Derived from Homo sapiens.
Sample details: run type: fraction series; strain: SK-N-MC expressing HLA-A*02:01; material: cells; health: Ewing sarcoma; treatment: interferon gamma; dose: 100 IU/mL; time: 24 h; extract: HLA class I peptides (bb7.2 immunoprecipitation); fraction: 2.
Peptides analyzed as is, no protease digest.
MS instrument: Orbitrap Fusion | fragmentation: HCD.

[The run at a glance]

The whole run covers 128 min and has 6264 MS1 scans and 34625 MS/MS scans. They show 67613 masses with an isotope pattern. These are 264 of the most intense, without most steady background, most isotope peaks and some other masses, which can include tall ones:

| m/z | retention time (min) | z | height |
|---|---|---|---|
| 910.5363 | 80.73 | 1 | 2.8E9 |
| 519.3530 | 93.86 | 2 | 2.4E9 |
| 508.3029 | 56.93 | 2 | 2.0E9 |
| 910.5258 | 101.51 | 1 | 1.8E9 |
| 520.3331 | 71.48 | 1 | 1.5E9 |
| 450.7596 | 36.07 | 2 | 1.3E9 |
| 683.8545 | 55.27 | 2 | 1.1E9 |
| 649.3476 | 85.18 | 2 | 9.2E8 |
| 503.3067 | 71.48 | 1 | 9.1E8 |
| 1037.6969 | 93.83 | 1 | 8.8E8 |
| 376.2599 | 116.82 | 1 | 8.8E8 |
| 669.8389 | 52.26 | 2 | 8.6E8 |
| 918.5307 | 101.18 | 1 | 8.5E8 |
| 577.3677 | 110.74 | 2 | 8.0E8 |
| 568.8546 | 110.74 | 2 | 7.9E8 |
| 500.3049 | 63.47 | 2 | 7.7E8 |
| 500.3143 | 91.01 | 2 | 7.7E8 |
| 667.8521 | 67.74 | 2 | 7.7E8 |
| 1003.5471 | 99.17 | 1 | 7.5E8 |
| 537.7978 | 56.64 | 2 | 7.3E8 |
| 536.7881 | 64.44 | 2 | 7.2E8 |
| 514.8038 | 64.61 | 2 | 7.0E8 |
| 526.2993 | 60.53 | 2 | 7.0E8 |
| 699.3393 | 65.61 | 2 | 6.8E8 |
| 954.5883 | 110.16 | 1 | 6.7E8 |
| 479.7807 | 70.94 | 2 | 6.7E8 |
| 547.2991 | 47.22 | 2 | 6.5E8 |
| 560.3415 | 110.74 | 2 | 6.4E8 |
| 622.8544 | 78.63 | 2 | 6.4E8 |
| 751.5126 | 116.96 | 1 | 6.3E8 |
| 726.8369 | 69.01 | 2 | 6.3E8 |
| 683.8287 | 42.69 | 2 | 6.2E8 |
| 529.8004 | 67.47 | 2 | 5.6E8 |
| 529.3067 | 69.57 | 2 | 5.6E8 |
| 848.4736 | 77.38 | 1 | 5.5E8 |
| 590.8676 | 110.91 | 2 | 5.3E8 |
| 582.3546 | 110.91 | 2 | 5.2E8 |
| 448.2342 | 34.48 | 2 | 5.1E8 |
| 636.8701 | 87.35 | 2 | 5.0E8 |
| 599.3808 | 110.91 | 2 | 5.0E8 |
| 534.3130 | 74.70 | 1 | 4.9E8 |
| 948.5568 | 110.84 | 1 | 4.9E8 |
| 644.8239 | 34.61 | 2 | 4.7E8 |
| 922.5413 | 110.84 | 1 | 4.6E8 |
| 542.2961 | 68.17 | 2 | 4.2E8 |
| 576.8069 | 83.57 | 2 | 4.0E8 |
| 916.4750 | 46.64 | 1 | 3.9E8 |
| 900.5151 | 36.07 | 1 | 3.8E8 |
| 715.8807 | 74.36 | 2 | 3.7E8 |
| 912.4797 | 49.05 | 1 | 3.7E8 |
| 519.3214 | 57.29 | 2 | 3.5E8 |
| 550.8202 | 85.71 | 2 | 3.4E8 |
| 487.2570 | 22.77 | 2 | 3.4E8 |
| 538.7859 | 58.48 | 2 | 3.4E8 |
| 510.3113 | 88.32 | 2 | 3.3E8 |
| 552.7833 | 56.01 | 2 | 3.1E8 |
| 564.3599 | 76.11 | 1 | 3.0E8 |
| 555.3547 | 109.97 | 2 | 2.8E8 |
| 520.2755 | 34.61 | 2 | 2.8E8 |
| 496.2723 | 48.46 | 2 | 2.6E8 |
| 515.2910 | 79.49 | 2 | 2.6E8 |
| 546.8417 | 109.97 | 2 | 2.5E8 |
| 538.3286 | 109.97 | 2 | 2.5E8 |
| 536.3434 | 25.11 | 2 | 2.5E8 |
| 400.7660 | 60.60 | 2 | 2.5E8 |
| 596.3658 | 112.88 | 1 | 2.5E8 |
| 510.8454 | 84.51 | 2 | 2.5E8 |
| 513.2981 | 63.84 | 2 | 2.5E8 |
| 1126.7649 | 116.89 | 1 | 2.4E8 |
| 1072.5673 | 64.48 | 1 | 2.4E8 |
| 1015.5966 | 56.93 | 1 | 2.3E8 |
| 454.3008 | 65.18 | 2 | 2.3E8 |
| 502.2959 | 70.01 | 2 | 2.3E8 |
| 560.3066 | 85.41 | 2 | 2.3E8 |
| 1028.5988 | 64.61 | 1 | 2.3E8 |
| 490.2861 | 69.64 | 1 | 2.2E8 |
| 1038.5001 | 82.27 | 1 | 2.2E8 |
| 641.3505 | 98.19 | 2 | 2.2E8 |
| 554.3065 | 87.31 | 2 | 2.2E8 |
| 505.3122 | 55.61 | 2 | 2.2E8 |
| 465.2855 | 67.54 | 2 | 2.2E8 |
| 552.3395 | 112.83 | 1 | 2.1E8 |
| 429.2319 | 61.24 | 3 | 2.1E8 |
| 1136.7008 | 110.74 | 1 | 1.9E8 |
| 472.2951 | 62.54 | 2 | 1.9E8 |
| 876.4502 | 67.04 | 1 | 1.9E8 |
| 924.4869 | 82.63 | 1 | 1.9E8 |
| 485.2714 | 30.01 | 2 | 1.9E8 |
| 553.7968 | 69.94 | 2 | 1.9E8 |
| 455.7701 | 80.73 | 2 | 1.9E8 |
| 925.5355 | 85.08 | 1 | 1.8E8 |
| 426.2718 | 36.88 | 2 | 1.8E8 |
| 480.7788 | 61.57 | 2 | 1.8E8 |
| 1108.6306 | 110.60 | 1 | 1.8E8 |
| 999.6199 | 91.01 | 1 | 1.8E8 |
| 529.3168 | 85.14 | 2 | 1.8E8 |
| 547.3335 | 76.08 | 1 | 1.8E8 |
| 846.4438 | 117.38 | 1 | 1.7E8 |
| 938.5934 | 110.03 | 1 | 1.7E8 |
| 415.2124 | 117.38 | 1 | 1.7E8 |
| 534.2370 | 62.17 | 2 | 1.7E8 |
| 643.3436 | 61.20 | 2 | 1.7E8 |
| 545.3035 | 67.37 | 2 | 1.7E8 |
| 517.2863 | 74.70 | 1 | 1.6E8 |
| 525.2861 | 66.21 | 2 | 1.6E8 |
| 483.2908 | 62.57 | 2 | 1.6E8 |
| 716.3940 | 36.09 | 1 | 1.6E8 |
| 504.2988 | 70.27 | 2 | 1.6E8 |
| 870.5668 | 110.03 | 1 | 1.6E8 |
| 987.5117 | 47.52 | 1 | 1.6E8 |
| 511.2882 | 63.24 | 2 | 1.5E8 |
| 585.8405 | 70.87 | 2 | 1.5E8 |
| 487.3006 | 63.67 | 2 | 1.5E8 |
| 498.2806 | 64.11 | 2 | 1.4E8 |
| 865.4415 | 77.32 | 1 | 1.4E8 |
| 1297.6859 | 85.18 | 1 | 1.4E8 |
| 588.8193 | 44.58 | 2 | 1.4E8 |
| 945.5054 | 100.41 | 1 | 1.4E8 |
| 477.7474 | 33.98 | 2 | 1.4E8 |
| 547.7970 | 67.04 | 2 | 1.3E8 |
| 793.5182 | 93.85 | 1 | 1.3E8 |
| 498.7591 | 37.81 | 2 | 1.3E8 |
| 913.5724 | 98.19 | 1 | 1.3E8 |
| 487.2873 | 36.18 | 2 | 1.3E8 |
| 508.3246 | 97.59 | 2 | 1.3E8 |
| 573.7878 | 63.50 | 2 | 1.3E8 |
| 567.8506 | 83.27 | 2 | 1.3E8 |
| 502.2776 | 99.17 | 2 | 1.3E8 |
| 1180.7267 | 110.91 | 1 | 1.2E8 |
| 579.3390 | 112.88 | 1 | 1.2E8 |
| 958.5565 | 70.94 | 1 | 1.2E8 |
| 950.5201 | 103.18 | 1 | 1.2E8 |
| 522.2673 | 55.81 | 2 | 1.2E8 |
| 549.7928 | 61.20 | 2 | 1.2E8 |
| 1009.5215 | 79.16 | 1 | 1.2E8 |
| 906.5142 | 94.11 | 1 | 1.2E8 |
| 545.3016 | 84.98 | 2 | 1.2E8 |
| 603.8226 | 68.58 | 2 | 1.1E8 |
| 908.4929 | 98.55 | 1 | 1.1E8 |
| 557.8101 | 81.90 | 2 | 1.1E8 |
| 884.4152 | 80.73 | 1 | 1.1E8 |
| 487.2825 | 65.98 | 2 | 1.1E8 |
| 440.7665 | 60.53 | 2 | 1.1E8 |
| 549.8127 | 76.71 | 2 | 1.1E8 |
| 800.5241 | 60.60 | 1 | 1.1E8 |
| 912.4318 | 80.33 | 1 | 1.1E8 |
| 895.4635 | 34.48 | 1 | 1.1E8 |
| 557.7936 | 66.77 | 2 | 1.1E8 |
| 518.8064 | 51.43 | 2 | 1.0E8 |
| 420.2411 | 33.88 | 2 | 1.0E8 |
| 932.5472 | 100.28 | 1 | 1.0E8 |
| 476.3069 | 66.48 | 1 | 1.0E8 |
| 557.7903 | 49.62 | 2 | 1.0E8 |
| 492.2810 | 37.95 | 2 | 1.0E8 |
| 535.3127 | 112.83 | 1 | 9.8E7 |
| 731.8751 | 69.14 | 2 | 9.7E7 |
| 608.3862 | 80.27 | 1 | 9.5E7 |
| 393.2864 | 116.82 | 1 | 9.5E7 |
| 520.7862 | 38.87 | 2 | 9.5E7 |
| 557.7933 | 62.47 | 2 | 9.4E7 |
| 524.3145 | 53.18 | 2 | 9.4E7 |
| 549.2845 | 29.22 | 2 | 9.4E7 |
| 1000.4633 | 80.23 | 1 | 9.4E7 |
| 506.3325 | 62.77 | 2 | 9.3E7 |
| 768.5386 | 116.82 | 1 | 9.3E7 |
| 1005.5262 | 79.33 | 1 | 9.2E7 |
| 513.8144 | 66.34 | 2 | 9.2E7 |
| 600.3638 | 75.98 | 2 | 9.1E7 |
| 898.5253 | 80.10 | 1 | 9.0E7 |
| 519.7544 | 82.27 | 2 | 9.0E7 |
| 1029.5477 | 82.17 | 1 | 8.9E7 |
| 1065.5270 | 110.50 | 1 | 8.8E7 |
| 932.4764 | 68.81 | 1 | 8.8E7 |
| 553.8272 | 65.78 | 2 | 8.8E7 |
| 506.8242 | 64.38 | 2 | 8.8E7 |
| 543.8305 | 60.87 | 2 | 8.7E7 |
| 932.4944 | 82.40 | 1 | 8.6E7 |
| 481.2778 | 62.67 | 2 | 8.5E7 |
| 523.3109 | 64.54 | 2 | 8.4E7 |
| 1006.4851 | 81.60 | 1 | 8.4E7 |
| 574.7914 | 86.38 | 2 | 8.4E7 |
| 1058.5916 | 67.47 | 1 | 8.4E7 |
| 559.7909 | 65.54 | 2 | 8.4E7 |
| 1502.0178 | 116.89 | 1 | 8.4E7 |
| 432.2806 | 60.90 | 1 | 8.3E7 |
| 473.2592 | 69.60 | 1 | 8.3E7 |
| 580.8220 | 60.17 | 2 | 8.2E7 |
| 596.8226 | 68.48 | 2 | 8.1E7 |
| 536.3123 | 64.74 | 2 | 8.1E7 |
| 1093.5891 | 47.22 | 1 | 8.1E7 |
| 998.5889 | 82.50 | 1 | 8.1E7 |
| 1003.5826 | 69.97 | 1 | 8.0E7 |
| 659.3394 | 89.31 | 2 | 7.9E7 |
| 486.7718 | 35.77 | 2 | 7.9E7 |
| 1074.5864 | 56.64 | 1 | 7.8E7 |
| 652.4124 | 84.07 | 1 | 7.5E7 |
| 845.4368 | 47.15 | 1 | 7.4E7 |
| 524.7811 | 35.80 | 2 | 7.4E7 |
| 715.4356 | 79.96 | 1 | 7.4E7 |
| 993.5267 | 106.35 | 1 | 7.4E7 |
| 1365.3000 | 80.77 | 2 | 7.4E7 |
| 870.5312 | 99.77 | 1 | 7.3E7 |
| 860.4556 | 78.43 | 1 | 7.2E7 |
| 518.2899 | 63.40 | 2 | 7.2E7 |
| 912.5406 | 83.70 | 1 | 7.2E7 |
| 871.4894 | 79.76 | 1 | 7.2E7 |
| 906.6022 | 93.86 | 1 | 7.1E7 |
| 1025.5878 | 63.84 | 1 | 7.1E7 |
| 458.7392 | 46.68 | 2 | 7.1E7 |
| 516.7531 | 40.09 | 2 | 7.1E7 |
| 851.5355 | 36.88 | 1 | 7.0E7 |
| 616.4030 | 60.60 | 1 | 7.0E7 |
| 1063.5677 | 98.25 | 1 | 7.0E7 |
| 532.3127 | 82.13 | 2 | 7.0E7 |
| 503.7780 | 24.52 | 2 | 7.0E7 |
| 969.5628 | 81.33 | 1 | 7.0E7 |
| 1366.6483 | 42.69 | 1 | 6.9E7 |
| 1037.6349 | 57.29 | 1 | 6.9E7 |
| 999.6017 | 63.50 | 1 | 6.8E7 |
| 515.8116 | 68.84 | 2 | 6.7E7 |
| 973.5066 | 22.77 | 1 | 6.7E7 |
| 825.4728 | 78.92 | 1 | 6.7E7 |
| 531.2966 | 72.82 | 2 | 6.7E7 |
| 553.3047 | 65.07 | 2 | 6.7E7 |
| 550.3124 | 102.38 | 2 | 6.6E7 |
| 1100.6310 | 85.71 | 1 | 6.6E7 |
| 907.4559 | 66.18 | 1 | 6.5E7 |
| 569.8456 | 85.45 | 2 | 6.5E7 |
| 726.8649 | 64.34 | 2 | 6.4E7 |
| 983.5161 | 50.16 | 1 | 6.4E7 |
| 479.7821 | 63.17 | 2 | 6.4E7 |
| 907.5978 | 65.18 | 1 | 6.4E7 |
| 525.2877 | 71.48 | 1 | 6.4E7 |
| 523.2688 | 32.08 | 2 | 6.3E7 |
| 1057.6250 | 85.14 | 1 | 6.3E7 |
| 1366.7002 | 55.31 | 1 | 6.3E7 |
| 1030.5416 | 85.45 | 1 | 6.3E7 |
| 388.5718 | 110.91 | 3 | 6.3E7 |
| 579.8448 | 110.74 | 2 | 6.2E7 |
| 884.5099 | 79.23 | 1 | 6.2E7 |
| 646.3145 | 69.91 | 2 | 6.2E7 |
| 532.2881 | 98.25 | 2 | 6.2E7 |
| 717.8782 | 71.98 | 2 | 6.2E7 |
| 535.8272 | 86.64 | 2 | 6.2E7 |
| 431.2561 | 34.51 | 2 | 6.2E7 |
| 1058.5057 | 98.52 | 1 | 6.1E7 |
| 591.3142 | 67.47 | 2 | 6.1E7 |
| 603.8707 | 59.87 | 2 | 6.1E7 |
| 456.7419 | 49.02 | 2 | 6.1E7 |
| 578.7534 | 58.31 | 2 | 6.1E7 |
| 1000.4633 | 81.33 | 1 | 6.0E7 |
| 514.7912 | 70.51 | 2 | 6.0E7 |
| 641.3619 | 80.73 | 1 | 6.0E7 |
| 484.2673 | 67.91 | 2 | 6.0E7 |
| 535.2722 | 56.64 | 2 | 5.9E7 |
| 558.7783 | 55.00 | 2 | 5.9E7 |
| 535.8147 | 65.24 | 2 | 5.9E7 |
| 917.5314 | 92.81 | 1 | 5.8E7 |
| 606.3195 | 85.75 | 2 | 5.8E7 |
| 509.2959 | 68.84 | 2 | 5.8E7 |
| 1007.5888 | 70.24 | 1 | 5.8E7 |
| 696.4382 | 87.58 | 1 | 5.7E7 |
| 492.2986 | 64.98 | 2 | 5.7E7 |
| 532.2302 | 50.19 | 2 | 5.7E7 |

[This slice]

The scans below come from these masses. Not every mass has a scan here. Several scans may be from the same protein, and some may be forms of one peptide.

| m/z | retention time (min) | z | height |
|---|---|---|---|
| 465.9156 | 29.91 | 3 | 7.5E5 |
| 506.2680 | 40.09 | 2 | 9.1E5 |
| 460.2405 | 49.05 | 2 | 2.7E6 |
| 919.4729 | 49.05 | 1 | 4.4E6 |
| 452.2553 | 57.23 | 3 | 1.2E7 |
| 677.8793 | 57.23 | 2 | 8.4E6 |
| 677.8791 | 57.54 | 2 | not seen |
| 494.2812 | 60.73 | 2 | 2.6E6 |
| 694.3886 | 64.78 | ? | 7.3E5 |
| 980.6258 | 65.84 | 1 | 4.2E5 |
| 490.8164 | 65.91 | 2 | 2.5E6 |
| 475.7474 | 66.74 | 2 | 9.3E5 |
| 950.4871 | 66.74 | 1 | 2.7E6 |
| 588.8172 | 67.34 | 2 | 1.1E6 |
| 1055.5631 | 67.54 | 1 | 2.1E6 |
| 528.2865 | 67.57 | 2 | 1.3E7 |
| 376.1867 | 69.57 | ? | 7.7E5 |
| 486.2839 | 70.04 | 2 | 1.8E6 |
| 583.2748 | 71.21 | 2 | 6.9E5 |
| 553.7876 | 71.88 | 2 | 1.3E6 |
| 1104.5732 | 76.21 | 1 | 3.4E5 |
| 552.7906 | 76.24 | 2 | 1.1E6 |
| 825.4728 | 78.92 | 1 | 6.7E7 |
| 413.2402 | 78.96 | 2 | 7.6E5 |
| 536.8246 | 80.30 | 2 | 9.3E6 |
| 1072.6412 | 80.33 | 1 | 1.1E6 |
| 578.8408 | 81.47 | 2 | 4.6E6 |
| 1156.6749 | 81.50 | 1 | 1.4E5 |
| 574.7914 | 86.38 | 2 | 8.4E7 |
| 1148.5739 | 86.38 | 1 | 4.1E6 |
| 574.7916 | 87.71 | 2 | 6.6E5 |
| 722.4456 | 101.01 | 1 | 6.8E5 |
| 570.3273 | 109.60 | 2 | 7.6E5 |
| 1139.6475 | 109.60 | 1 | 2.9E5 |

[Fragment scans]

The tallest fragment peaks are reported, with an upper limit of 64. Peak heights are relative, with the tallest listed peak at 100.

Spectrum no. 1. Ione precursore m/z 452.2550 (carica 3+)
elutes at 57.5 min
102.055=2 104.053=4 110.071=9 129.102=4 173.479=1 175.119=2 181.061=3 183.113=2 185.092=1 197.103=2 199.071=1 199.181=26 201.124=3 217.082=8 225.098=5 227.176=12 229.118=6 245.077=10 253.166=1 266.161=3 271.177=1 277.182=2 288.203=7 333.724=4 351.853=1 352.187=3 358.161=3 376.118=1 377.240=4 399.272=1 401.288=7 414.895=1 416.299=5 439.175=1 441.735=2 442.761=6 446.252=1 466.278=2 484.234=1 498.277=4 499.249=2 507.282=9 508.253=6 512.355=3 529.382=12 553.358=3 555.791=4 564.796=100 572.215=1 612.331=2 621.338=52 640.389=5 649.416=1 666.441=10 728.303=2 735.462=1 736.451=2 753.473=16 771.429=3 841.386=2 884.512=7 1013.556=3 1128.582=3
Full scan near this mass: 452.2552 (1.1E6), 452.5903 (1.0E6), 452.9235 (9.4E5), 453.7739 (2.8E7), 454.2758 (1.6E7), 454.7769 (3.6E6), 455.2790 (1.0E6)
Top candidate: ILDEMSHKLRL
Estimated confidence: high
Explained peaks:
102.055	immonium E
104.053	immonium M
110.071	immonium H
197.103	internal-SH-CO
199.181	a(2)
201.124	internal-LD-CO
217.082	internal-DE-CO
225.098	internal-SH
227.176	b(2)
229.118	internal-LD
245.077	internal-DE
266.161	internal-HK
271.177	y(2)-NH3
288.203	y(2)
333.724	y(5) 2+
358.161	internal-LDE
376.118	internal-DEM
377.240	y(6) 2+
401.288	y(3)
442.761	y(7) 2+
446.252	p-H2O 3+
466.278	internal-SHKL
484.234	internal-MSHK
498.277	y(8)-H2O 2+
507.282	y(8) 2+
512.355	y(4)-NH3
529.382	y(4)
555.791	y(9)-H2O 2+
564.796	y(9) 2+
612.331	b(10) 2+
621.338	y(10) 2+
649.416	y(5)-NH3
666.441	y(5)
735.462	y(6)-H2O
736.451	y(6)-NH3
753.473	y(6)
884.512	y(7)
1013.556	y(8)
1128.582	y(9)

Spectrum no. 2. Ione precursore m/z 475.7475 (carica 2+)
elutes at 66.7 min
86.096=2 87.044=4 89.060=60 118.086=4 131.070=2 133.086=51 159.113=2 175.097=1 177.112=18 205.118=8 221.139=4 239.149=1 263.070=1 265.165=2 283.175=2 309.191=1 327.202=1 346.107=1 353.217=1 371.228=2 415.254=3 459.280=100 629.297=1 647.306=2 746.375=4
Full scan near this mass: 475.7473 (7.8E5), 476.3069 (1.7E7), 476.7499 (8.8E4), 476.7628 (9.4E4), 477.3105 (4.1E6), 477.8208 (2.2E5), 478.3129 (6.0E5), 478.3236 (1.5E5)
Top candidate: AVM[Oxidation]DTLVSV
Estimated confidence: fairly high
Explained peaks:
86.096	immonium L/I
118.086	y(1)
205.118	y(2)
629.297	b(6)-H2O
647.306	b(6)
746.375	b(7)

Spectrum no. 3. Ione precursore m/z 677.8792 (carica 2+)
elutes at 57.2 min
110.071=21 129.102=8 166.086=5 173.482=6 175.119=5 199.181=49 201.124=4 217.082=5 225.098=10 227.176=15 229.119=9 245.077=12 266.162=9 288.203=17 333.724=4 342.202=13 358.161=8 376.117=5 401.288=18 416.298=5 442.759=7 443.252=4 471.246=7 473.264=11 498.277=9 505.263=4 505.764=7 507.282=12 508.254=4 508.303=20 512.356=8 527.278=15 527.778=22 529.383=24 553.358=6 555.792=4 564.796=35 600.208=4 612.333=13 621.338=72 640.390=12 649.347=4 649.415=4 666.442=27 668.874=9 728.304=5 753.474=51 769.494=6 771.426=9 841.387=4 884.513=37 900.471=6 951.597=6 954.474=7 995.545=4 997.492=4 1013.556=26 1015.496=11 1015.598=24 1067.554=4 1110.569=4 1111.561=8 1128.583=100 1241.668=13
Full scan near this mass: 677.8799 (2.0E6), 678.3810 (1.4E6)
Same neutral mass as scan 1, in a different charge state and at about the same time. The peaks in common include scan 1's y(6), y(7), y(7) 2+, y(8), y(8) 2+, y(9), y(9) 2+ and y(10) 2+.
Top candidate: ILDEMSHKLRL
Estimated confidence: high
Explained peaks:
110.071	immonium H
199.181	a(2)
201.124	internal-LD-CO
217.082	internal-DE-CO
225.098	internal-SH
227.176	b(2)
229.119	internal-LD
245.077	internal-DE
266.162	internal-HK
288.203	y(2)
333.724	y(5) 2+
342.202	b(3)
358.161	internal-LDE
376.117	internal-DEM
401.288	y(3)
442.759	y(7) 2+
443.252	a(4)
471.246	b(4)
498.277	y(8)-H2O 2+
507.282	y(8) 2+
512.356	y(4)-NH3
529.383	y(4)
555.792	y(9)-H2O 2+
564.796	y(9) 2+
612.333	b(10) 2+
621.338	y(10) 2+
649.415	y(5)-NH3
666.442	y(5)
668.874	p-H2O 2+
753.474	y(6)
884.513	y(7)
954.474	b(8)
995.545	y(8)-H2O
1013.556	y(8)
1067.554	b(9)
1110.569	y(9)-H2O
1111.561	y(9)-NH3
1128.583	y(9)
1241.668	y(10)

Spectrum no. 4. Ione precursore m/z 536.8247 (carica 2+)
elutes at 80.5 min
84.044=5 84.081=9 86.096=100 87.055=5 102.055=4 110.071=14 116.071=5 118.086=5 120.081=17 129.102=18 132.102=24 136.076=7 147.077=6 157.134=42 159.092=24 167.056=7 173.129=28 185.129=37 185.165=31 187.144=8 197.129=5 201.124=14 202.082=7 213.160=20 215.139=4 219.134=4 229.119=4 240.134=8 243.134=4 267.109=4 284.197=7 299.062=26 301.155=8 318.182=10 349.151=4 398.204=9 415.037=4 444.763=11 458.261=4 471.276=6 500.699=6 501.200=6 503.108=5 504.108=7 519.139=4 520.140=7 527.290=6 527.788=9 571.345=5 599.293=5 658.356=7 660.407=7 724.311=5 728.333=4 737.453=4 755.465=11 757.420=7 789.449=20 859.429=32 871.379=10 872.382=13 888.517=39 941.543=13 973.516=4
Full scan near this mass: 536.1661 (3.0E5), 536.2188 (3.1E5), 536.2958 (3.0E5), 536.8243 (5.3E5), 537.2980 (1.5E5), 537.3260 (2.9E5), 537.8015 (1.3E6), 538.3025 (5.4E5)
Top candidate: ALVEKTLWL
Estimated confidence: high
Explained peaks:
84.044	immonium E-H2O
84.081	immonium K-NH3
86.096	immonium L/I
102.055	immonium E
132.102	y(1)
157.134	a(2)
159.092	immonium W
185.129	b(2)
185.165	internal-LV-CO
187.144	internal-TL-CO
197.129	internal-TL-H2O
201.124	internal-VE-CO
213.160	internal-LV
215.139	internal-TL
229.119	internal-VE
284.197	b(3)
318.182	y(2)
444.763	y(7) 2+
458.261	internal-VEKT
471.276	b(8) 2+
660.407	y(5)
737.453	b(7)-H2O
755.465	b(7)
789.449	y(6)
888.517	y(7)
941.543	b(8)

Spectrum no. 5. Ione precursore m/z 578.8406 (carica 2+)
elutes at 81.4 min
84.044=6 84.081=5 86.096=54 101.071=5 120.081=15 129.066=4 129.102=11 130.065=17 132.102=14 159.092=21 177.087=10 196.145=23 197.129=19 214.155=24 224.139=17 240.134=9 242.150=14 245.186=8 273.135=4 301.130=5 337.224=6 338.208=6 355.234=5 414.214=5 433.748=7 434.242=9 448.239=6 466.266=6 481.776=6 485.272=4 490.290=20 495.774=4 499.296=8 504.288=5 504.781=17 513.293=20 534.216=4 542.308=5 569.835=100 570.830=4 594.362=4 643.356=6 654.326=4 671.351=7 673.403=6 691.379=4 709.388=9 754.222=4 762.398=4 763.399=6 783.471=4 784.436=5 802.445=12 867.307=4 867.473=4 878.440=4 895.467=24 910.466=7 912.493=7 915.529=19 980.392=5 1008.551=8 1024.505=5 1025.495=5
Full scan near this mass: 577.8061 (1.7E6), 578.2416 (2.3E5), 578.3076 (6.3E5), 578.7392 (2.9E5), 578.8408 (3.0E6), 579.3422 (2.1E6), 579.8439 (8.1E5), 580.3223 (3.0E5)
Top candidate: QLIEKNWLL
Estimated confidence: high
Explained peaks:
84.044	immonium E-H2O
84.081	immonium K-NH3
86.096	immonium L/I
101.071	a(1)
132.102	y(1)
159.092	immonium W
214.155	a(2)
224.139	b(2)-H2O
242.150	b(2)
245.186	y(2)
273.135	internal-NW-CO
301.130	internal-NW
337.224	b(3)-H2O
338.208	b(3)-NH3
355.234	b(3)
414.214	internal-NWL
448.239	b(7)-NH3 2+
466.266	b(4)-H2O
485.272	internal-IEKN
504.288	b(8)-H2O 2+
504.781	b(8)-NH3 2+
513.293	b(8) 2+
542.308	internal-KNWL
569.835	p-H2O 2+
594.362	b(5)-H2O
673.403	y(5)
709.388	b(6)-NH3
784.436	y(6)-H2O
802.445	y(6)
895.467	b(7)-NH3
912.493	b(7)
915.529	y(7)
1008.551	b(8)-NH3

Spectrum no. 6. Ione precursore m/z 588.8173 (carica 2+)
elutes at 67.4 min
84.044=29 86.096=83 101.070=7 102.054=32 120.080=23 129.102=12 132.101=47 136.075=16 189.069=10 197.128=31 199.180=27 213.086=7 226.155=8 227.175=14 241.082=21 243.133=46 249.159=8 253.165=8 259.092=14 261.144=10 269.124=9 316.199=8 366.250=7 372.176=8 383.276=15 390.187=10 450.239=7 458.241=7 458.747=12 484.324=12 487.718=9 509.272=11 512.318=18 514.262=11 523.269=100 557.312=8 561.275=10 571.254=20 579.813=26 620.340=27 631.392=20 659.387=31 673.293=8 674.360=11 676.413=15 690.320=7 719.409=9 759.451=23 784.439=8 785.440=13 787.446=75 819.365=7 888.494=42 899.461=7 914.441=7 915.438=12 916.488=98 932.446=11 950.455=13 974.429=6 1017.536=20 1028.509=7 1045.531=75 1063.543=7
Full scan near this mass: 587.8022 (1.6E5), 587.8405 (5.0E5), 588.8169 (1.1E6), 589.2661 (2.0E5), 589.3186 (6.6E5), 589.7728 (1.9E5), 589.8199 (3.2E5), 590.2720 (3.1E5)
Top candidate: LLREFQEEI
Estimated confidence: high
Explained peaks:
84.044	immonium E-H2O
86.096	immonium L/I
101.070	immonium Q
102.054	immonium E
120.080	immonium F
132.101	y(1)
199.180	a(2)
227.175	b(2)
241.082	internal-EE-H2O
243.133	y(2)-H2O
259.092	internal-EE
261.144	y(2)
366.250	b(3)-NH3
372.176	y(3)-H2O
383.276	b(3)
390.187	y(3)
450.239	b(7)-NH3 2+
458.747	b(7) 2+
484.324	a(4)
512.318	b(4)
514.262	b(8)-H2O 2+
523.269	b(8) 2+
561.275	internal-REFQ
579.813	p-H2O 2+
631.392	a(5)
659.387	b(5)
759.451	a(6)
787.446	b(6)
888.494	a(7)
899.461	b(7)-NH3
916.488	b(7)
932.446	y(7)-H2O
950.455	y(7)
1017.536	a(8)
1028.509	b(8)-NH3
1045.531	b(8)
1063.543	y(8)

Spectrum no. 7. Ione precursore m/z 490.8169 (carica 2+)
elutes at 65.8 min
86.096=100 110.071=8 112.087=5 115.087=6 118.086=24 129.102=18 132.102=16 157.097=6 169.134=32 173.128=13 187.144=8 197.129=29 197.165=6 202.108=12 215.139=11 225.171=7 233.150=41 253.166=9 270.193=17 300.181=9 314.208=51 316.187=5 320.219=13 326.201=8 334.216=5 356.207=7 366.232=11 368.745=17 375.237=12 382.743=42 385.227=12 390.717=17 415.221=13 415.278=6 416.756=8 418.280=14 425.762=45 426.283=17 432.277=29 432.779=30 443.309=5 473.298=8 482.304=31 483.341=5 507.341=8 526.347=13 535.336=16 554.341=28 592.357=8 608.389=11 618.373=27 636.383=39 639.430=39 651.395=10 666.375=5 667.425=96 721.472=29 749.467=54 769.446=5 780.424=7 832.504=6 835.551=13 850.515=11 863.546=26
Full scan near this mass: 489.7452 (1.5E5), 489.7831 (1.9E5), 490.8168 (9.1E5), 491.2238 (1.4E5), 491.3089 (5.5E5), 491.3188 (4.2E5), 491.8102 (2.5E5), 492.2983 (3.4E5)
Top candidate: GVLRQIPVV
Estimated confidence: high
Explained peaks:
86.096	immonium L/I
112.087	immonium R-NH3
118.086	y(1)
129.102	a(2)
157.097	b(2)
314.208	y(3)
334.216	b(6) 2+
382.743	b(7) 2+
426.283	b(4)
432.277	b(8) 2+
432.779	b(8) 2+ isotope
482.304	p-NH3 2+
526.347	a(5)
554.341	b(5)
639.430	a(6)
667.425	b(6)
835.551	a(8)
863.546	b(8)
Probable second peptide in the scan: RLPPATLTL/2 at m/z 491.31, with y(1) 132.102, y(2) 233.150, b(2) 270.193, b(5) 535.336, b(6) 636.383, b(7) 749.467, b(8) 850.515

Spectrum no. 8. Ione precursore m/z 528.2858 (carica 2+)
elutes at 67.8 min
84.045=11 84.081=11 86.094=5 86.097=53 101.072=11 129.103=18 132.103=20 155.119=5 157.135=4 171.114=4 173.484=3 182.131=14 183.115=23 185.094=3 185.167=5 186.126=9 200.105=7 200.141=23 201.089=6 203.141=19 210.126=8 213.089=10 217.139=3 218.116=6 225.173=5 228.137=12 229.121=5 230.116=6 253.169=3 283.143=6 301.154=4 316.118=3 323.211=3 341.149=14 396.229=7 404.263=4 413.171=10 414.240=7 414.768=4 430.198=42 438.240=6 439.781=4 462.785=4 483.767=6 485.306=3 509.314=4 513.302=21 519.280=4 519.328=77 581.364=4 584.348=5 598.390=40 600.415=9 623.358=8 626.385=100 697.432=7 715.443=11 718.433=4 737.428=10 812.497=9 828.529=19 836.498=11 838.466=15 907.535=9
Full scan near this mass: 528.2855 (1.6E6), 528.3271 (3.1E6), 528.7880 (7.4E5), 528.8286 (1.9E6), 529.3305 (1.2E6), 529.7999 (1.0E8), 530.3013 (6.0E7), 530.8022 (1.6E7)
Top candidate: RLWGIPDQA
Estimated confidence: high
Explained peaks:
84.045	immonium Q-NH3
86.097	immonium L/I
101.072	immonium Q
200.105	y(2)-H2O
201.089	y(2)-NH3
218.116	y(2)
253.169	b(2)-NH3
316.118	y(3)-NH3
341.149	internal-PDQ
413.171	y(4)-NH3
430.198	y(4)
483.767	b(8) 2+
485.306	a(4)
513.302	b(4)
519.280	p-H2O 2+
598.390	a(5)
626.385	b(5)
838.466	b(7)

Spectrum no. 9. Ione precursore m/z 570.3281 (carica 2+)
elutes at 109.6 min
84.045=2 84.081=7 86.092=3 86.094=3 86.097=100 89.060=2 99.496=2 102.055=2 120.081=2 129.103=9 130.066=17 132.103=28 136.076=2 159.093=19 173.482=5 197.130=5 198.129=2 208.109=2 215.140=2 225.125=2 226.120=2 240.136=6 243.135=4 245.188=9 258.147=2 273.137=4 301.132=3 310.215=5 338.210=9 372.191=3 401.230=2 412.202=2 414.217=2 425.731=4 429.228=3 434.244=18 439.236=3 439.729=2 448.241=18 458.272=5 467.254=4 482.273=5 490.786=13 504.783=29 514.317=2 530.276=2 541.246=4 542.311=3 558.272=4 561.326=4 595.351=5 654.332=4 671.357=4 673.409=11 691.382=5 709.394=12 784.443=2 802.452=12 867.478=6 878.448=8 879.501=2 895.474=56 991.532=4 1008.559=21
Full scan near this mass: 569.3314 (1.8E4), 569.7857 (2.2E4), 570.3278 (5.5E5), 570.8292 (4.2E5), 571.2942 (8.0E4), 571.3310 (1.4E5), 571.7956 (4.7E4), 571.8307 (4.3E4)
Relative to scan 5, this peptide measures about 17.03 Da lighter. The peaks in common include scan 5's y(1), y(2), y(5) and y(6). Shifted by that mass, divided by the ion's charge: that scan's b(2) to 225.125, b(3) to 338.210, b(7) to 895.474, b(8) 2+ to 504.783.
Top candidate: [Gln->pyro-Glu]-QLIEKNWLL
Estimated confidence: high
Explained peaks:
84.045	a(1)
84.081	immonium K-NH3
86.097	immonium L/I
102.055	immonium E
132.103	y(1)
159.093	immonium W
197.130	a(2)
215.140	internal-IE-CO
225.125	b(2)
240.136	internal-EK-H2O
243.135	internal-IE
245.188	y(2)
258.147	internal-EK
273.137	internal-NW-CO
301.132	internal-NW
310.215	a(3)
338.210	b(3)
372.191	internal-EKN
414.217	internal-NWL
429.228	internal-KNW
439.236	b(7)-H2O 2+
439.729	b(7)-NH3 2+
448.241	b(7) 2+
458.272	y(7) 2+
467.254	b(4)
504.783	b(8) 2+
542.311	internal-KNWL
558.272	internal-EKNW
561.326	p-H2O 2+
595.351	b(5)
673.409	y(5)
691.382	b(6)-H2O
709.394	b(6)
784.443	y(6)-H2O
802.452	y(6)
867.478	a(7)
878.448	b(7)-NH3
895.474	b(7)
991.532	b(8)-NH3
1008.559	b(8)

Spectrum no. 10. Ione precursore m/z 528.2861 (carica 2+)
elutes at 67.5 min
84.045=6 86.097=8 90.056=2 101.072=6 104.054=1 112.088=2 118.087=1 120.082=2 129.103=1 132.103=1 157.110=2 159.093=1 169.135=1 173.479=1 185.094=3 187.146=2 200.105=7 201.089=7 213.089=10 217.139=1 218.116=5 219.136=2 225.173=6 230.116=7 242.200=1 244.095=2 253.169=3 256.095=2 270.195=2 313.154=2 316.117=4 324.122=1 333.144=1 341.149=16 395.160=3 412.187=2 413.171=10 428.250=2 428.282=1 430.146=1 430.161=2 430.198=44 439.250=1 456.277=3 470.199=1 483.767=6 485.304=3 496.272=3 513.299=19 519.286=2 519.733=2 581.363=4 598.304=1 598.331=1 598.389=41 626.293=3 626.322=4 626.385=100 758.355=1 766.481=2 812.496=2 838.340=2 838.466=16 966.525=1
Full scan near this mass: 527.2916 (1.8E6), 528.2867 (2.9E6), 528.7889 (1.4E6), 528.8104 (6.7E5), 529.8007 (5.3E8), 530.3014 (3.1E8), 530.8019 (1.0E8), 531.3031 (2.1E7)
Same precursor as scan 8 and at about the same time. Recurring here: that scan's b(4), b(5), b(7), b(8) 2+, y(2) and y(4).
Top candidate: RLWGIPDQA
Estimated confidence: high
Explained peaks:
84.045	immonium Q-NH3
86.097	immonium L/I
90.056	y(1)
101.072	immonium Q
112.088	immonium R-NH3
159.093	immonium W
185.094	internal-PD-CO
200.105	y(2)-H2O
201.089	y(2)-NH3
213.089	internal-PD
218.116	y(2)
242.200	a(2)
244.095	internal-DQ
253.169	b(2)-NH3
270.195	b(2)
316.117	y(3)-NH3
333.144	y(3)
341.149	internal-PDQ
412.187	y(4)-H2O
413.171	y(4)-NH3
428.282	a(3)
430.198	y(4)
439.250	b(3)-NH3
456.277	b(3)
483.767	b(8) 2+
485.304	a(4)
496.272	b(4)-NH3
513.299	b(4)
519.286	p-H2O 2+
598.389	a(5)
626.385	b(5)
838.466	b(7)
966.525	b(8)

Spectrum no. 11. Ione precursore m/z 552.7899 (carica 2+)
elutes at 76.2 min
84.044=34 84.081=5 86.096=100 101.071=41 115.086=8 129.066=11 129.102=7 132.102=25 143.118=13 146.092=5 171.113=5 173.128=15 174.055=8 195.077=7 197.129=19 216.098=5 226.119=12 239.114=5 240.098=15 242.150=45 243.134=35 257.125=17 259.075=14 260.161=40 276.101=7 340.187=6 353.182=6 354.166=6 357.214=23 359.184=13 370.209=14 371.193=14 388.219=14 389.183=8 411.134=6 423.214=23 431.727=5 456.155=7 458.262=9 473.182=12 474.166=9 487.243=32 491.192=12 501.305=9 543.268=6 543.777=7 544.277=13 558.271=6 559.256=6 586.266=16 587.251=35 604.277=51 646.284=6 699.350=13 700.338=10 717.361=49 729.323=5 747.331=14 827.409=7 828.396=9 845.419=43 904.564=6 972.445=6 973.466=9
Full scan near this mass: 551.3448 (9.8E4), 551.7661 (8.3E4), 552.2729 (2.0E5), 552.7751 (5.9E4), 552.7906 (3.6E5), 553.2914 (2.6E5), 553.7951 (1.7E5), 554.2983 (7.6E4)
Top candidate: QM[Oxidation]TNILQQI
Estimated confidence: high
Explained peaks:
84.044	immonium Q-NH3
86.096	immonium L/I
101.071	a(1)
132.102	y(1)
216.098	internal-TN
242.150	y(2)-H2O
243.134	y(2)-NH3
257.125	internal-QQ
259.075	b(2)-NH3
260.161	y(2)
276.101	b(2)
370.209	y(3)-H2O
371.193	y(3)-NH3
388.219	y(3)
473.182	b(4)-H2O
474.166	b(4)-NH3
491.192	b(4)
501.305	y(4)
544.277	p-NH3 2+
586.266	b(5)-H2O
587.251	b(5)-NH3
604.277	b(5)
699.350	b(6)-H2O
700.338	b(6)-NH3
717.361	b(6)
827.409	b(7)-H2O
828.396	b(7)-NH3
845.419	b(7)

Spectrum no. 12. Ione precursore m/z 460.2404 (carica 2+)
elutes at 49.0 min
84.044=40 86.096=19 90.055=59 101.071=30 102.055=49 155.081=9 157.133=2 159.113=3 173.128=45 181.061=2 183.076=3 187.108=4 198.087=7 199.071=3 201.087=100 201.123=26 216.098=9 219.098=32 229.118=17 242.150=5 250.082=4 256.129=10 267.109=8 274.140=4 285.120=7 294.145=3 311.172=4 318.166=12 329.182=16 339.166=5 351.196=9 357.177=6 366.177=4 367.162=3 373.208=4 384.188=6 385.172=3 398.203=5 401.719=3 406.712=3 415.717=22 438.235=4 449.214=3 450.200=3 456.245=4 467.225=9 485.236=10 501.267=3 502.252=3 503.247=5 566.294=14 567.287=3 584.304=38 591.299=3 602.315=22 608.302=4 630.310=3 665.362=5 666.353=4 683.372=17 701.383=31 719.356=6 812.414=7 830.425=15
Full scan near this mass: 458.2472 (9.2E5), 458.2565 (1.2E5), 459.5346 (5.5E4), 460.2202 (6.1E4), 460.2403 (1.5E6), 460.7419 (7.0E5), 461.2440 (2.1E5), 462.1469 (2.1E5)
Top candidate: SLQSSVVEA
Estimated confidence: high
Explained peaks:
84.044	immonium E-H2O
86.096	immonium L/I
90.055	y(1)
101.071	immonium Q
102.055	immonium E
159.113	internal-SV-CO
173.128	a(2)
187.108	internal-SV
198.087	internal-QS-H2O
201.087	y(2)-H2O
201.123	b(2)
216.098	internal-QS
219.098	y(2)
229.118	internal-VE
242.150	internal-LQ
256.129	internal-SSV-H2O
274.140	internal-SSV
311.172	b(3)-H2O
318.166	y(3)
329.182	b(3)
373.208	internal-SSVV
398.203	b(4)-H2O
485.236	b(5)-H2O
503.247	b(5)
584.304	b(6)-H2O
591.299	y(6)
602.315	b(6)
683.372	b(7)-H2O
701.383	b(7)
719.356	y(7)
812.414	b(8)-H2O
830.425	b(8)

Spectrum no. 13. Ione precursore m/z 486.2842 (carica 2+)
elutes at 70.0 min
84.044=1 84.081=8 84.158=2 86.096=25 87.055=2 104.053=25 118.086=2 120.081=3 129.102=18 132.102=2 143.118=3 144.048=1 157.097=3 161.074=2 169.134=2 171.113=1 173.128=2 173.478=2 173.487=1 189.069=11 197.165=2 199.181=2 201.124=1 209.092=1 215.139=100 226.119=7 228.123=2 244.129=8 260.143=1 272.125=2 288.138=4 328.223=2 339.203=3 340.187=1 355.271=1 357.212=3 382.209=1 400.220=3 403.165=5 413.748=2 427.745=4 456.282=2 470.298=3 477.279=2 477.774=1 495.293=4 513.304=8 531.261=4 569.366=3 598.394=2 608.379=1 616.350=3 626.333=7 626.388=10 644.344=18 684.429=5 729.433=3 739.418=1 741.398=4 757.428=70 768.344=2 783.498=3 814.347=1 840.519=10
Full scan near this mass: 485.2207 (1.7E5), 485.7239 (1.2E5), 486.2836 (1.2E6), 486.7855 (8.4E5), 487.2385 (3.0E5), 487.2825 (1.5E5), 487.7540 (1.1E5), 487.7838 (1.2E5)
Top candidate: MGVDKIIPV
Estimated confidence: high
Explained peaks:
84.081	immonium K-NH3
86.096	immonium L/I
104.053	immonium M
118.086	y(1)
129.102	internal-GV-CO
157.097	internal-GV
161.074	a(2)
189.069	b(2)
215.139	y(2)
244.129	internal-DK
260.143	a(3)
272.125	internal-GVD
288.138	b(3)
328.223	y(3)
355.271	internal-KII
357.212	internal-DKI
400.220	internal-GVDK
403.165	b(4)
427.745	b(8) 2+
456.282	internal-VDKI
470.298	internal-DKII
477.279	p-H2O 2+
477.774	p-NH3 2+
531.261	b(5)
616.350	a(6)
626.333	b(6)-H2O
644.344	b(6)
684.429	y(6)
729.433	a(7)
739.418	b(7)-H2O
757.428	b(7)
783.498	y(7)
840.519	y(8)

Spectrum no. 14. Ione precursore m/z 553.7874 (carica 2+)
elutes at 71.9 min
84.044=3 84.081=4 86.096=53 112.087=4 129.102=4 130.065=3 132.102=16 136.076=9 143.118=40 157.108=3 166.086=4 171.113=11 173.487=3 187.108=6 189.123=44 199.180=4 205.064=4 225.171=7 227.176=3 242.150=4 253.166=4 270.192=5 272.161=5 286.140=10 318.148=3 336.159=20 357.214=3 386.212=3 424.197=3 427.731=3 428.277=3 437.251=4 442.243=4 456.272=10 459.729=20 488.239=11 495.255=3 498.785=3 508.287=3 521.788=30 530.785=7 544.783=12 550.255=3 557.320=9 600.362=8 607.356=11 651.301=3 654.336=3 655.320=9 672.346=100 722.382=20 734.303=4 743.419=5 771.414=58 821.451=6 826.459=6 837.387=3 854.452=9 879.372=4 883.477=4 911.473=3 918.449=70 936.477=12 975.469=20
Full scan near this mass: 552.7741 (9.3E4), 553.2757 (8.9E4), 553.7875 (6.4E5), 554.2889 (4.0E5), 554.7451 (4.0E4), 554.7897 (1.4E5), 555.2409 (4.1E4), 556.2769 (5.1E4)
Top candidate: RLWTDVM[Oxidation]GI
Estimated confidence: high
Explained peaks:
86.096	immonium L/I
112.087	immonium R-NH3
132.102	y(1)
189.123	y(2)
205.064	internal-M[Oxidation]G
253.166	b(2)-NH3
270.192	b(2)
272.161	y(3)-CH4SO
318.148	y(3)-H2O
336.159	y(3)
386.212	b(6) 2+
428.277	a(3)
456.272	b(3)
459.729	b(7) 2+
488.239	b(8) 2+
521.788	p-CH4SO 2+
544.783	p-H2O 2+
550.255	y(5)
557.320	b(4)
651.301	y(6)
654.336	b(5)-H2O
655.320	b(5)-NH3
672.346	b(5)
743.419	a(6)
771.414	b(6)
837.387	y(7)
854.452	b(7)-CH4SO
911.473	b(8)-CH4SO
918.449	b(7)
975.469	b(8)
Probable second peptide in the scan: GLDVDGIYRV/2 at m/z 553.80, with b(2) 171.113, b(3) 286.140, y(3) 437.251, y(5) 607.356, y(6) 722.382, y(7) 821.451, y(8) 936.477

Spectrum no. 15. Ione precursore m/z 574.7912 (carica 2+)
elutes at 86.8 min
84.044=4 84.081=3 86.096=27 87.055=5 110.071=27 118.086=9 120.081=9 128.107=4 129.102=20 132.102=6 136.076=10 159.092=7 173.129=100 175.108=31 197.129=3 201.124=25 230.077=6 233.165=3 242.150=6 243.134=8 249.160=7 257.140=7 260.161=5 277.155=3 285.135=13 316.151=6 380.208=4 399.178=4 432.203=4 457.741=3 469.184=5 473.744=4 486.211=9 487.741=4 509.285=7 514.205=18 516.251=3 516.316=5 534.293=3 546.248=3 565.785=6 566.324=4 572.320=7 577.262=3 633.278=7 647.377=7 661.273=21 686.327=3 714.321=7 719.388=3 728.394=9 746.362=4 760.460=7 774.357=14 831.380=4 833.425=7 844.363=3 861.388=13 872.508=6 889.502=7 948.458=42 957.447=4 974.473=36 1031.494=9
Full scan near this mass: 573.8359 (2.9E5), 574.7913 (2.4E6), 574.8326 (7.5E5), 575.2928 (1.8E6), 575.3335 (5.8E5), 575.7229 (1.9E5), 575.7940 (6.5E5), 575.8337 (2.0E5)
Top candidate: SLDNFHFIGV
Estimated confidence: high
Explained peaks:
86.096	immonium L/I
87.055	immonium N
110.071	immonium H
118.086	y(1)
120.081	immonium F
173.129	a(2)
175.108	y(2)
201.124	b(2)
230.077	internal-DN
257.140	internal-FH-CO
285.135	internal-FH
316.151	b(3)
399.178	internal-NFH
432.203	internal-FHF
487.741	b(8) 2+
514.205	internal-DNFH
516.251	b(9) 2+
546.248	internal-NFHF
565.785	p-H2O 2+
572.320	y(5)
577.262	b(5)
686.327	a(6)
714.321	b(6)
719.388	y(6)
833.425	y(7)
844.363	b(7)-NH3
861.388	b(7)
948.458	y(8)
957.447	b(8)-NH3
974.473	b(8)
1031.494	b(9)
Probable second peptide in the scan: YLKEILEQL/2 at m/z 574.83, with y(1) 132.102, y(2) 260.161, b(2) 277.155, b(4) 534.293, b(5) 647.377, b(6) 760.460, y(7) 872.508, b(7) 889.502

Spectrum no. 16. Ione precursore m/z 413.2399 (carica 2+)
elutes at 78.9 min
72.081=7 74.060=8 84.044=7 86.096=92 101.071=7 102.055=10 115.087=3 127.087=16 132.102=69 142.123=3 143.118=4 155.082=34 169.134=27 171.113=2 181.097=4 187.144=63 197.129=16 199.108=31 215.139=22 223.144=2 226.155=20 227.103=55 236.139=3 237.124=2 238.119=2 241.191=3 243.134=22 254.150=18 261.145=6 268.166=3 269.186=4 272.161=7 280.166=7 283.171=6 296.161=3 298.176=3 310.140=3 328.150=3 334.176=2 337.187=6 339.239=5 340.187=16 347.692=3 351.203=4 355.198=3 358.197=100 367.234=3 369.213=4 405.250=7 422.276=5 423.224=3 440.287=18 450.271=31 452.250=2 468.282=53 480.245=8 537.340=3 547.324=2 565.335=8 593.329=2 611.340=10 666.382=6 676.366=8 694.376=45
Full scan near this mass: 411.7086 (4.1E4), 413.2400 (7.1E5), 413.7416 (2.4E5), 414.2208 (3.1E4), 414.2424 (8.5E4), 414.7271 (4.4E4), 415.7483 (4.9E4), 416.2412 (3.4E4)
Top candidate: TLGPVPEI
Estimated confidence: high
Explained peaks:
72.081	immonium V
74.060	a(1)
84.044	immonium E-H2O
86.096	immonium L/I
102.055	immonium E
127.087	internal-GP-CO
132.102	y(1)
143.118	internal-LG-CO
155.082	internal-GP
171.113	internal-LG
187.144	a(2)
197.129	b(2)-H2O
199.108	internal-PE-CO
215.139	b(2)
227.103	internal-PE
243.134	y(2)-H2O
254.150	b(3)-H2O
261.145	y(2)
268.166	internal-LGP
272.161	b(3)
340.187	y(3)-H2O
351.203	b(4)-H2O
358.197	y(3)
367.234	internal-LGPV
369.213	b(4)
423.224	internal-PVPE
440.287	a(5)
450.271	b(5)-H2O
468.282	b(5)
537.340	a(6)
547.324	b(6)-H2O
565.335	b(6)
593.329	y(6)-H2O
611.340	y(6)
666.382	a(7)
676.366	b(7)-H2O
694.376	b(7)

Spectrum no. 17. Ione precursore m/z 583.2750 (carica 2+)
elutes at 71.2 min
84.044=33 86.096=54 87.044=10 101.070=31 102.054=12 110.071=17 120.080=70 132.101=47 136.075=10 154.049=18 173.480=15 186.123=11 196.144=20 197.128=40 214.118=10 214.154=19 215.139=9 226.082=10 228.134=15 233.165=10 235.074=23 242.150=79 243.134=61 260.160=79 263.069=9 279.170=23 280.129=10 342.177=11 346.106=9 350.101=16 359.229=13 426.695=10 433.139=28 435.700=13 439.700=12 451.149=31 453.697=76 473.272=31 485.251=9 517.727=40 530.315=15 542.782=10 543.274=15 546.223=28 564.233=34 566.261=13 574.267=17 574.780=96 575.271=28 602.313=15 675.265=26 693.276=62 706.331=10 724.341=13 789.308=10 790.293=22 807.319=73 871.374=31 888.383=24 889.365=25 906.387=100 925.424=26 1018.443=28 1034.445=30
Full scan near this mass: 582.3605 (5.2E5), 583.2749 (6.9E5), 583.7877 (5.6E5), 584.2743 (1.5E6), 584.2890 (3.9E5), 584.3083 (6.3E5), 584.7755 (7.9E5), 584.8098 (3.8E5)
Top candidate: SM[Oxidation]DTLENVQL
Estimated confidence: high
Explained peaks:
84.044	immonium E-H2O
86.096	immonium L/I
101.070	immonium Q
102.054	immonium E
132.101	y(1)
186.123	internal-NV-CO
197.128	internal-TL-H2O
214.118	internal-NV
215.139	internal-TL
228.134	internal-VQ
235.074	b(2)
242.150	y(2)-H2O
243.134	y(2)-NH3
260.160	y(2)
263.069	internal-M[Oxidation]D
342.177	internal-NVQ
350.101	b(3)
359.229	y(3)
433.139	b(4)-H2O
451.149	b(4)
473.272	y(4)
546.223	b(5)-H2O
564.233	b(5)
574.267	p-H2O 2+
602.313	y(5)
675.265	b(6)-H2O
693.276	b(6)
789.308	b(7)-H2O
790.293	b(7)-NH3
807.319	b(7)
888.383	b(8)-H2O
889.365	b(8)-NH3
906.387	b(8)
1034.445	b(9)

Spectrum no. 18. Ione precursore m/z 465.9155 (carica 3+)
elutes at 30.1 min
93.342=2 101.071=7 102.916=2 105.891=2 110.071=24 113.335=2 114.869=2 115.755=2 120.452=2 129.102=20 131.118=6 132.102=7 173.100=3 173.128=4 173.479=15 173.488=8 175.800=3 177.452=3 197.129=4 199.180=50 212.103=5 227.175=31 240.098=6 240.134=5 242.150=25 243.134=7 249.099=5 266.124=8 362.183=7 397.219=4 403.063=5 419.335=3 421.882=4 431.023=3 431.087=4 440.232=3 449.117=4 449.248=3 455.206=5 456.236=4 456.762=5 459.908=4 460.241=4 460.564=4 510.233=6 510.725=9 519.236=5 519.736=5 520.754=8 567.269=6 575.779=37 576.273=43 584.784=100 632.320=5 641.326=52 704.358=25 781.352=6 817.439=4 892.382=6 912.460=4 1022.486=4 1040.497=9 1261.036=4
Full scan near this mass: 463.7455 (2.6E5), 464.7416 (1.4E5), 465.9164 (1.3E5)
Top candidate: no peptide assigned

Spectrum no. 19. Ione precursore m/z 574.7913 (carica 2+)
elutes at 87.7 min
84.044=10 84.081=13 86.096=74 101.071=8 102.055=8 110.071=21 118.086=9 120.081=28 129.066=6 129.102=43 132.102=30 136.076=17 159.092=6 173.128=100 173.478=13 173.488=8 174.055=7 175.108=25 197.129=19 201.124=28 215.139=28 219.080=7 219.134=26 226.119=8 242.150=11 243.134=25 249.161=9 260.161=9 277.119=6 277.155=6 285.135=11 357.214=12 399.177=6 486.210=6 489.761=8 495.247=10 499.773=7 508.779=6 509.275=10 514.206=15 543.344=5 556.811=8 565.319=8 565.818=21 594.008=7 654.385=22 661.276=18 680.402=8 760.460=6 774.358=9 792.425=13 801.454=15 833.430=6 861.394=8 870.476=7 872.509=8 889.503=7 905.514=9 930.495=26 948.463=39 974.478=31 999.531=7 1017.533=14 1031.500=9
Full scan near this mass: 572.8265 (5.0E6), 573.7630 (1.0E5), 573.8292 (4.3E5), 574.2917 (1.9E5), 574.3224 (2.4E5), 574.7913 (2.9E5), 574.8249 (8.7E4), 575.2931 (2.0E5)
Same precursor as scan 15. Recurring here: scan 15's b(2), b(7), b(8), b(9), y(1), y(2), y(7) and y(8).
Top candidate: SLDNFHFIGV
Estimated confidence: high
Explained peaks:
86.096	immonium L/I
110.071	immonium H
118.086	y(1)
120.081	immonium F
173.128	a(2)
175.108	y(2)
201.124	b(2)
399.177	internal-NFH
514.206	internal-DNFH
833.430	y(7)
861.394	b(7)
948.463	y(8)
974.478	b(8)
1031.500	b(9)

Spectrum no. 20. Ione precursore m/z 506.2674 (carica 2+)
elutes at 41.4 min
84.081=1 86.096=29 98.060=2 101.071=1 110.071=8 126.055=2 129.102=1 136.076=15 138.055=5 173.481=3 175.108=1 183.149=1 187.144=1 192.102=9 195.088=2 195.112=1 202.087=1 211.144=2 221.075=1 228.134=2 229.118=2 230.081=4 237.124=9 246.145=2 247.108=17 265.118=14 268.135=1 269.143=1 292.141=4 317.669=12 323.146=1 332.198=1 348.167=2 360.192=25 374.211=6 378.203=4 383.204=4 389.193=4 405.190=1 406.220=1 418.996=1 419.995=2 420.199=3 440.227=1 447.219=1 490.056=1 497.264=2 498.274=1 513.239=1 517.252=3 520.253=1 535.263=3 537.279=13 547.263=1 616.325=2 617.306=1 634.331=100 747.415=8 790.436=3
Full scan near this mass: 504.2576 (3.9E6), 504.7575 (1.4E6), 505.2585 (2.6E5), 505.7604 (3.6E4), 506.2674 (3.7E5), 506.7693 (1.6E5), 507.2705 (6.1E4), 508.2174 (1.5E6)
Top candidate: YTIPPGHQV
Estimated confidence: high
Explained peaks:
86.096	immonium L/I
101.071	immonium Q
110.071	immonium H
136.076	immonium Y
183.149	internal-IP-CO
195.088	internal-GH
195.112	internal-PP
211.144	internal-IP
228.134	y(2)-H2O
229.118	y(2)-NH3
237.124	a(2)
246.145	y(2)
247.108	b(2)-H2O
265.118	b(2)
269.143	y(5) 2+
292.141	internal-PGH
317.669	y(6) 2+
323.146	internal-GHQ
360.192	b(3)-H2O
374.211	y(7) 2+
378.203	b(3)
383.204	y(3)
389.193	internal-PPGH
420.199	internal-PGHQ
440.227	y(4)
497.264	p-H2O 2+
517.252	internal-PPGHQ
520.253	y(5)-NH3
537.279	y(5)
617.306	y(6)-NH3
634.331	y(6)
747.415	y(7)

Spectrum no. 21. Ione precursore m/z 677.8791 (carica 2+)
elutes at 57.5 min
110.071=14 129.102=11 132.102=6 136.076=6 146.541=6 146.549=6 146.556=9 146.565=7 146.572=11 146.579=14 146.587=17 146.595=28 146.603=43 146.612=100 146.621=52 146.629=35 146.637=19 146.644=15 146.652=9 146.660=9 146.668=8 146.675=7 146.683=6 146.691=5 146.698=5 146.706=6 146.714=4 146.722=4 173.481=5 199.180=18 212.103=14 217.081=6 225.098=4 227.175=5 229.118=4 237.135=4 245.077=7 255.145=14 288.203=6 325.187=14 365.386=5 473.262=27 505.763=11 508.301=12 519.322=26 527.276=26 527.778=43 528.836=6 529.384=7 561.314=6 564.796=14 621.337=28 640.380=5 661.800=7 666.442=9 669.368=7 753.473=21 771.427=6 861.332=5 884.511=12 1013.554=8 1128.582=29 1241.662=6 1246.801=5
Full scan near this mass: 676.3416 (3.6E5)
The same precursor as scan 3 and at about the same time. Shared peaks include scan 3's y(5), y(6), y(7), y(8), y(9), y(9) 2+, y(10) and y(10) 2+.
Top candidate: ILDEMSHKLRL
Estimated confidence: high
Explained peaks:
110.071	immonium H
132.102	y(1)
199.180	a(2)
227.175	b(2)
288.203	y(2)
529.384	y(4)
564.796	y(9) 2+
621.337	y(10) 2+
666.442	y(5)
669.368	p-NH3 2+
753.473	y(6)
884.511	y(7)
1013.554	y(8)
1128.582	y(9)
1241.662	y(10)

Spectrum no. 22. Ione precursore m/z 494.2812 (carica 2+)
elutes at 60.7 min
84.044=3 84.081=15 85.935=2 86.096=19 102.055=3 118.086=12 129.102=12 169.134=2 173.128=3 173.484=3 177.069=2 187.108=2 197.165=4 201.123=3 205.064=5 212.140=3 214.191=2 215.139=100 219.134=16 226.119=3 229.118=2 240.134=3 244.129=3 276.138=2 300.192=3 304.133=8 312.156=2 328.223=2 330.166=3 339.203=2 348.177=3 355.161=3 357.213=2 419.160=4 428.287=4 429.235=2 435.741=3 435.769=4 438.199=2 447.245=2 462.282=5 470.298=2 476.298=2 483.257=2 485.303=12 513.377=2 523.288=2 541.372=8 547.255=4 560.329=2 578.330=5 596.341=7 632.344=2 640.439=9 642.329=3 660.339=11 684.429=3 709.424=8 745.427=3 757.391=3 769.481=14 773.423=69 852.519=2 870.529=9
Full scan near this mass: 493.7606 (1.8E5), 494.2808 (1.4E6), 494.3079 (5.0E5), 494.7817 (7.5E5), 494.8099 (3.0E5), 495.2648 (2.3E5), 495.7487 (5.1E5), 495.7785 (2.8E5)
Compared with scan 13, the neutral mass is about 15.99 Da heavier. Shared peaks include that scan's y(1), y(2), y(3) and y(6). Moved by the same mass: scan 13's b(2) to 205.064, b(3) to 304.133, b(4) to 419.160, b(5) to 547.255, b(6) to 660.339.
Top candidate: M[Oxidation]GVDKIIPV
Estimated confidence: high
Explained peaks:
84.081	immonium K-NH3
86.096	immonium L/I
118.086	y(1)
177.069	a(2)
205.064	b(2)
215.139	y(2)
240.134	b(3)-CH4SO
244.129	internal-DK
276.138	a(3)
304.133	b(3)
328.223	y(3)
355.161	b(4)-CH4SO
357.213	internal-DKI
419.160	b(4)
435.741	b(8) 2+
462.282	p-CH4SO 2+
470.298	internal-DKII
483.257	b(5)-CH4SO
547.255	b(5)
596.341	b(6)-CH4SO
632.344	a(6)
642.329	b(6)-H2O
660.339	b(6)
684.429	y(6)
709.424	b(7)-CH4SO
745.427	a(7)
773.423	b(7)
Probable second peptide in the scan: KISVIVETV/2 at m/z 494.31, with y(2) 219.134, y(3) 348.177, b(4) 428.287, y(4) 447.245, b(5) 541.372, y(5) 560.329, b(6) 640.439, b(7) 769.481, b(8) 870.529

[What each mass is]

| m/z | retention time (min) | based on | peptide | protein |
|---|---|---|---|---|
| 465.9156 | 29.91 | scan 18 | unlabelled | - |
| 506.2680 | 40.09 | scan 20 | YTIPPGHQV | CYP51A1 |
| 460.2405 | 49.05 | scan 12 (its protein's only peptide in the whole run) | SLQSSVVEA | ZNF532 (rests on one peptide) |
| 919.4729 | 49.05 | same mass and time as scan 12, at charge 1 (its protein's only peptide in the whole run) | SLQSSVVEA | ZNF532 (rests on one peptide) |
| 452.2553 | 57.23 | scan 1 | ILDEMSHKLRL | GNPAT |
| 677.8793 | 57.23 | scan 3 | ILDEMSHKLRL | GNPAT |
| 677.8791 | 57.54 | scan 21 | ILDEMSHKLRL | GNPAT |
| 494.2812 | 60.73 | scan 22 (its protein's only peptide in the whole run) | M[Oxidation]GVDKIIPV | MAPRE1 (or a close relative) (rests on one peptide) |
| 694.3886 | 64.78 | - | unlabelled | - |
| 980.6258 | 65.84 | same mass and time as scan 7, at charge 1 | GVLRQIPVV | PDXDC1 |
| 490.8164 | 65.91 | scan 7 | GVLRQIPVV | PDXDC1 |
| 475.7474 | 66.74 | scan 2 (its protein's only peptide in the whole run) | AVM[Oxidation]DTLVSV | ZZEF1 (rests on one peptide) |
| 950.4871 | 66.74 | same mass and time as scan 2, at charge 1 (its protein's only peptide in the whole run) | AVM[Oxidation]DTLVSV | ZZEF1 (rests on one peptide) |
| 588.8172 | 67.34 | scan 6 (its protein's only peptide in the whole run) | LLREFQEEI | KIF3B (or a close relative) (rests on one peptide) |
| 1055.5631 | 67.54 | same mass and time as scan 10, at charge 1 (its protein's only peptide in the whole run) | RLWGIPDQA | CMTR1 (rests on one peptide) |
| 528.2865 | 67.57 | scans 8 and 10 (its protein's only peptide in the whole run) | RLWGIPDQA | CMTR1 (rests on one peptide) |
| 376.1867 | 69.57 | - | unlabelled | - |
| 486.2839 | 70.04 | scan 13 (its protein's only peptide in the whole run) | MGVDKIIPV | MAPRE1 (or a close relative) (rests on one peptide) |
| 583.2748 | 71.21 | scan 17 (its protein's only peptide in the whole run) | SM[Oxidation]DTLENVQL | TSPYL5 (rests on one peptide) |
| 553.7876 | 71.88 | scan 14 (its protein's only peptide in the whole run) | RLWTDVM[Oxidation]GI | SASH1 (rests on one peptide) |
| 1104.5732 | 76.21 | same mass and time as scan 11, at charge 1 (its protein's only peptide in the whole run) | QM[Oxidation]TNILQQI | RNF214 (rests on one peptide) |
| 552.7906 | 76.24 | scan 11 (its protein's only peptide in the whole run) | QM[Oxidation]TNILQQI | RNF214 (rests on one peptide) |
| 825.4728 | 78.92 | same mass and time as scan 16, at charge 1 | TLGPVPEI | EBNA1BP2 |
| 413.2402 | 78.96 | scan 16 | TLGPVPEI | EBNA1BP2 |
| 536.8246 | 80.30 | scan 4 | ALVEKTLWL | GNPAT |
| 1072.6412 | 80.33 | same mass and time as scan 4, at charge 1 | ALVEKTLWL | GNPAT |
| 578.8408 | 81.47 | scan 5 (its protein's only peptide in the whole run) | QLIEKNWLL | KIF15 (rests on one peptide) |
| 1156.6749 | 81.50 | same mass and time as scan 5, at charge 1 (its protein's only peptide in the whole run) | QLIEKNWLL | KIF15 (rests on one peptide) |
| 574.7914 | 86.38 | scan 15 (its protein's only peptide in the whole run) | SLDNFHFIGV | LIPI (rests on one peptide) |
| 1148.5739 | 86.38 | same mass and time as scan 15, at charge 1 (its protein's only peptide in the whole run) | SLDNFHFIGV | LIPI (rests on one peptide) |
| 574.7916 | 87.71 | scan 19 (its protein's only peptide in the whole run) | SLDNFHFIGV | LIPI (rests on one peptide) |
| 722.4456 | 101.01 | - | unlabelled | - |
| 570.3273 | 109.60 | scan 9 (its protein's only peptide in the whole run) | [Gln->pyro-Glu]-QLIEKNWLL | KIF15 (rests on one peptide) |
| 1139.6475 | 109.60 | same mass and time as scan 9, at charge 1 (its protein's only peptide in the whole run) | [Gln->pyro-Glu]-QLIEKNWLL | KIF15 (rests on one peptide) |

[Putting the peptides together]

- Scans 1, 3, 4 and 21: 2 peptides of Dihydroxyacetone phosphate acyltransferase (GNPAT, O15228). These scans cover residues 106-116 and 404-412 of its 680 residues.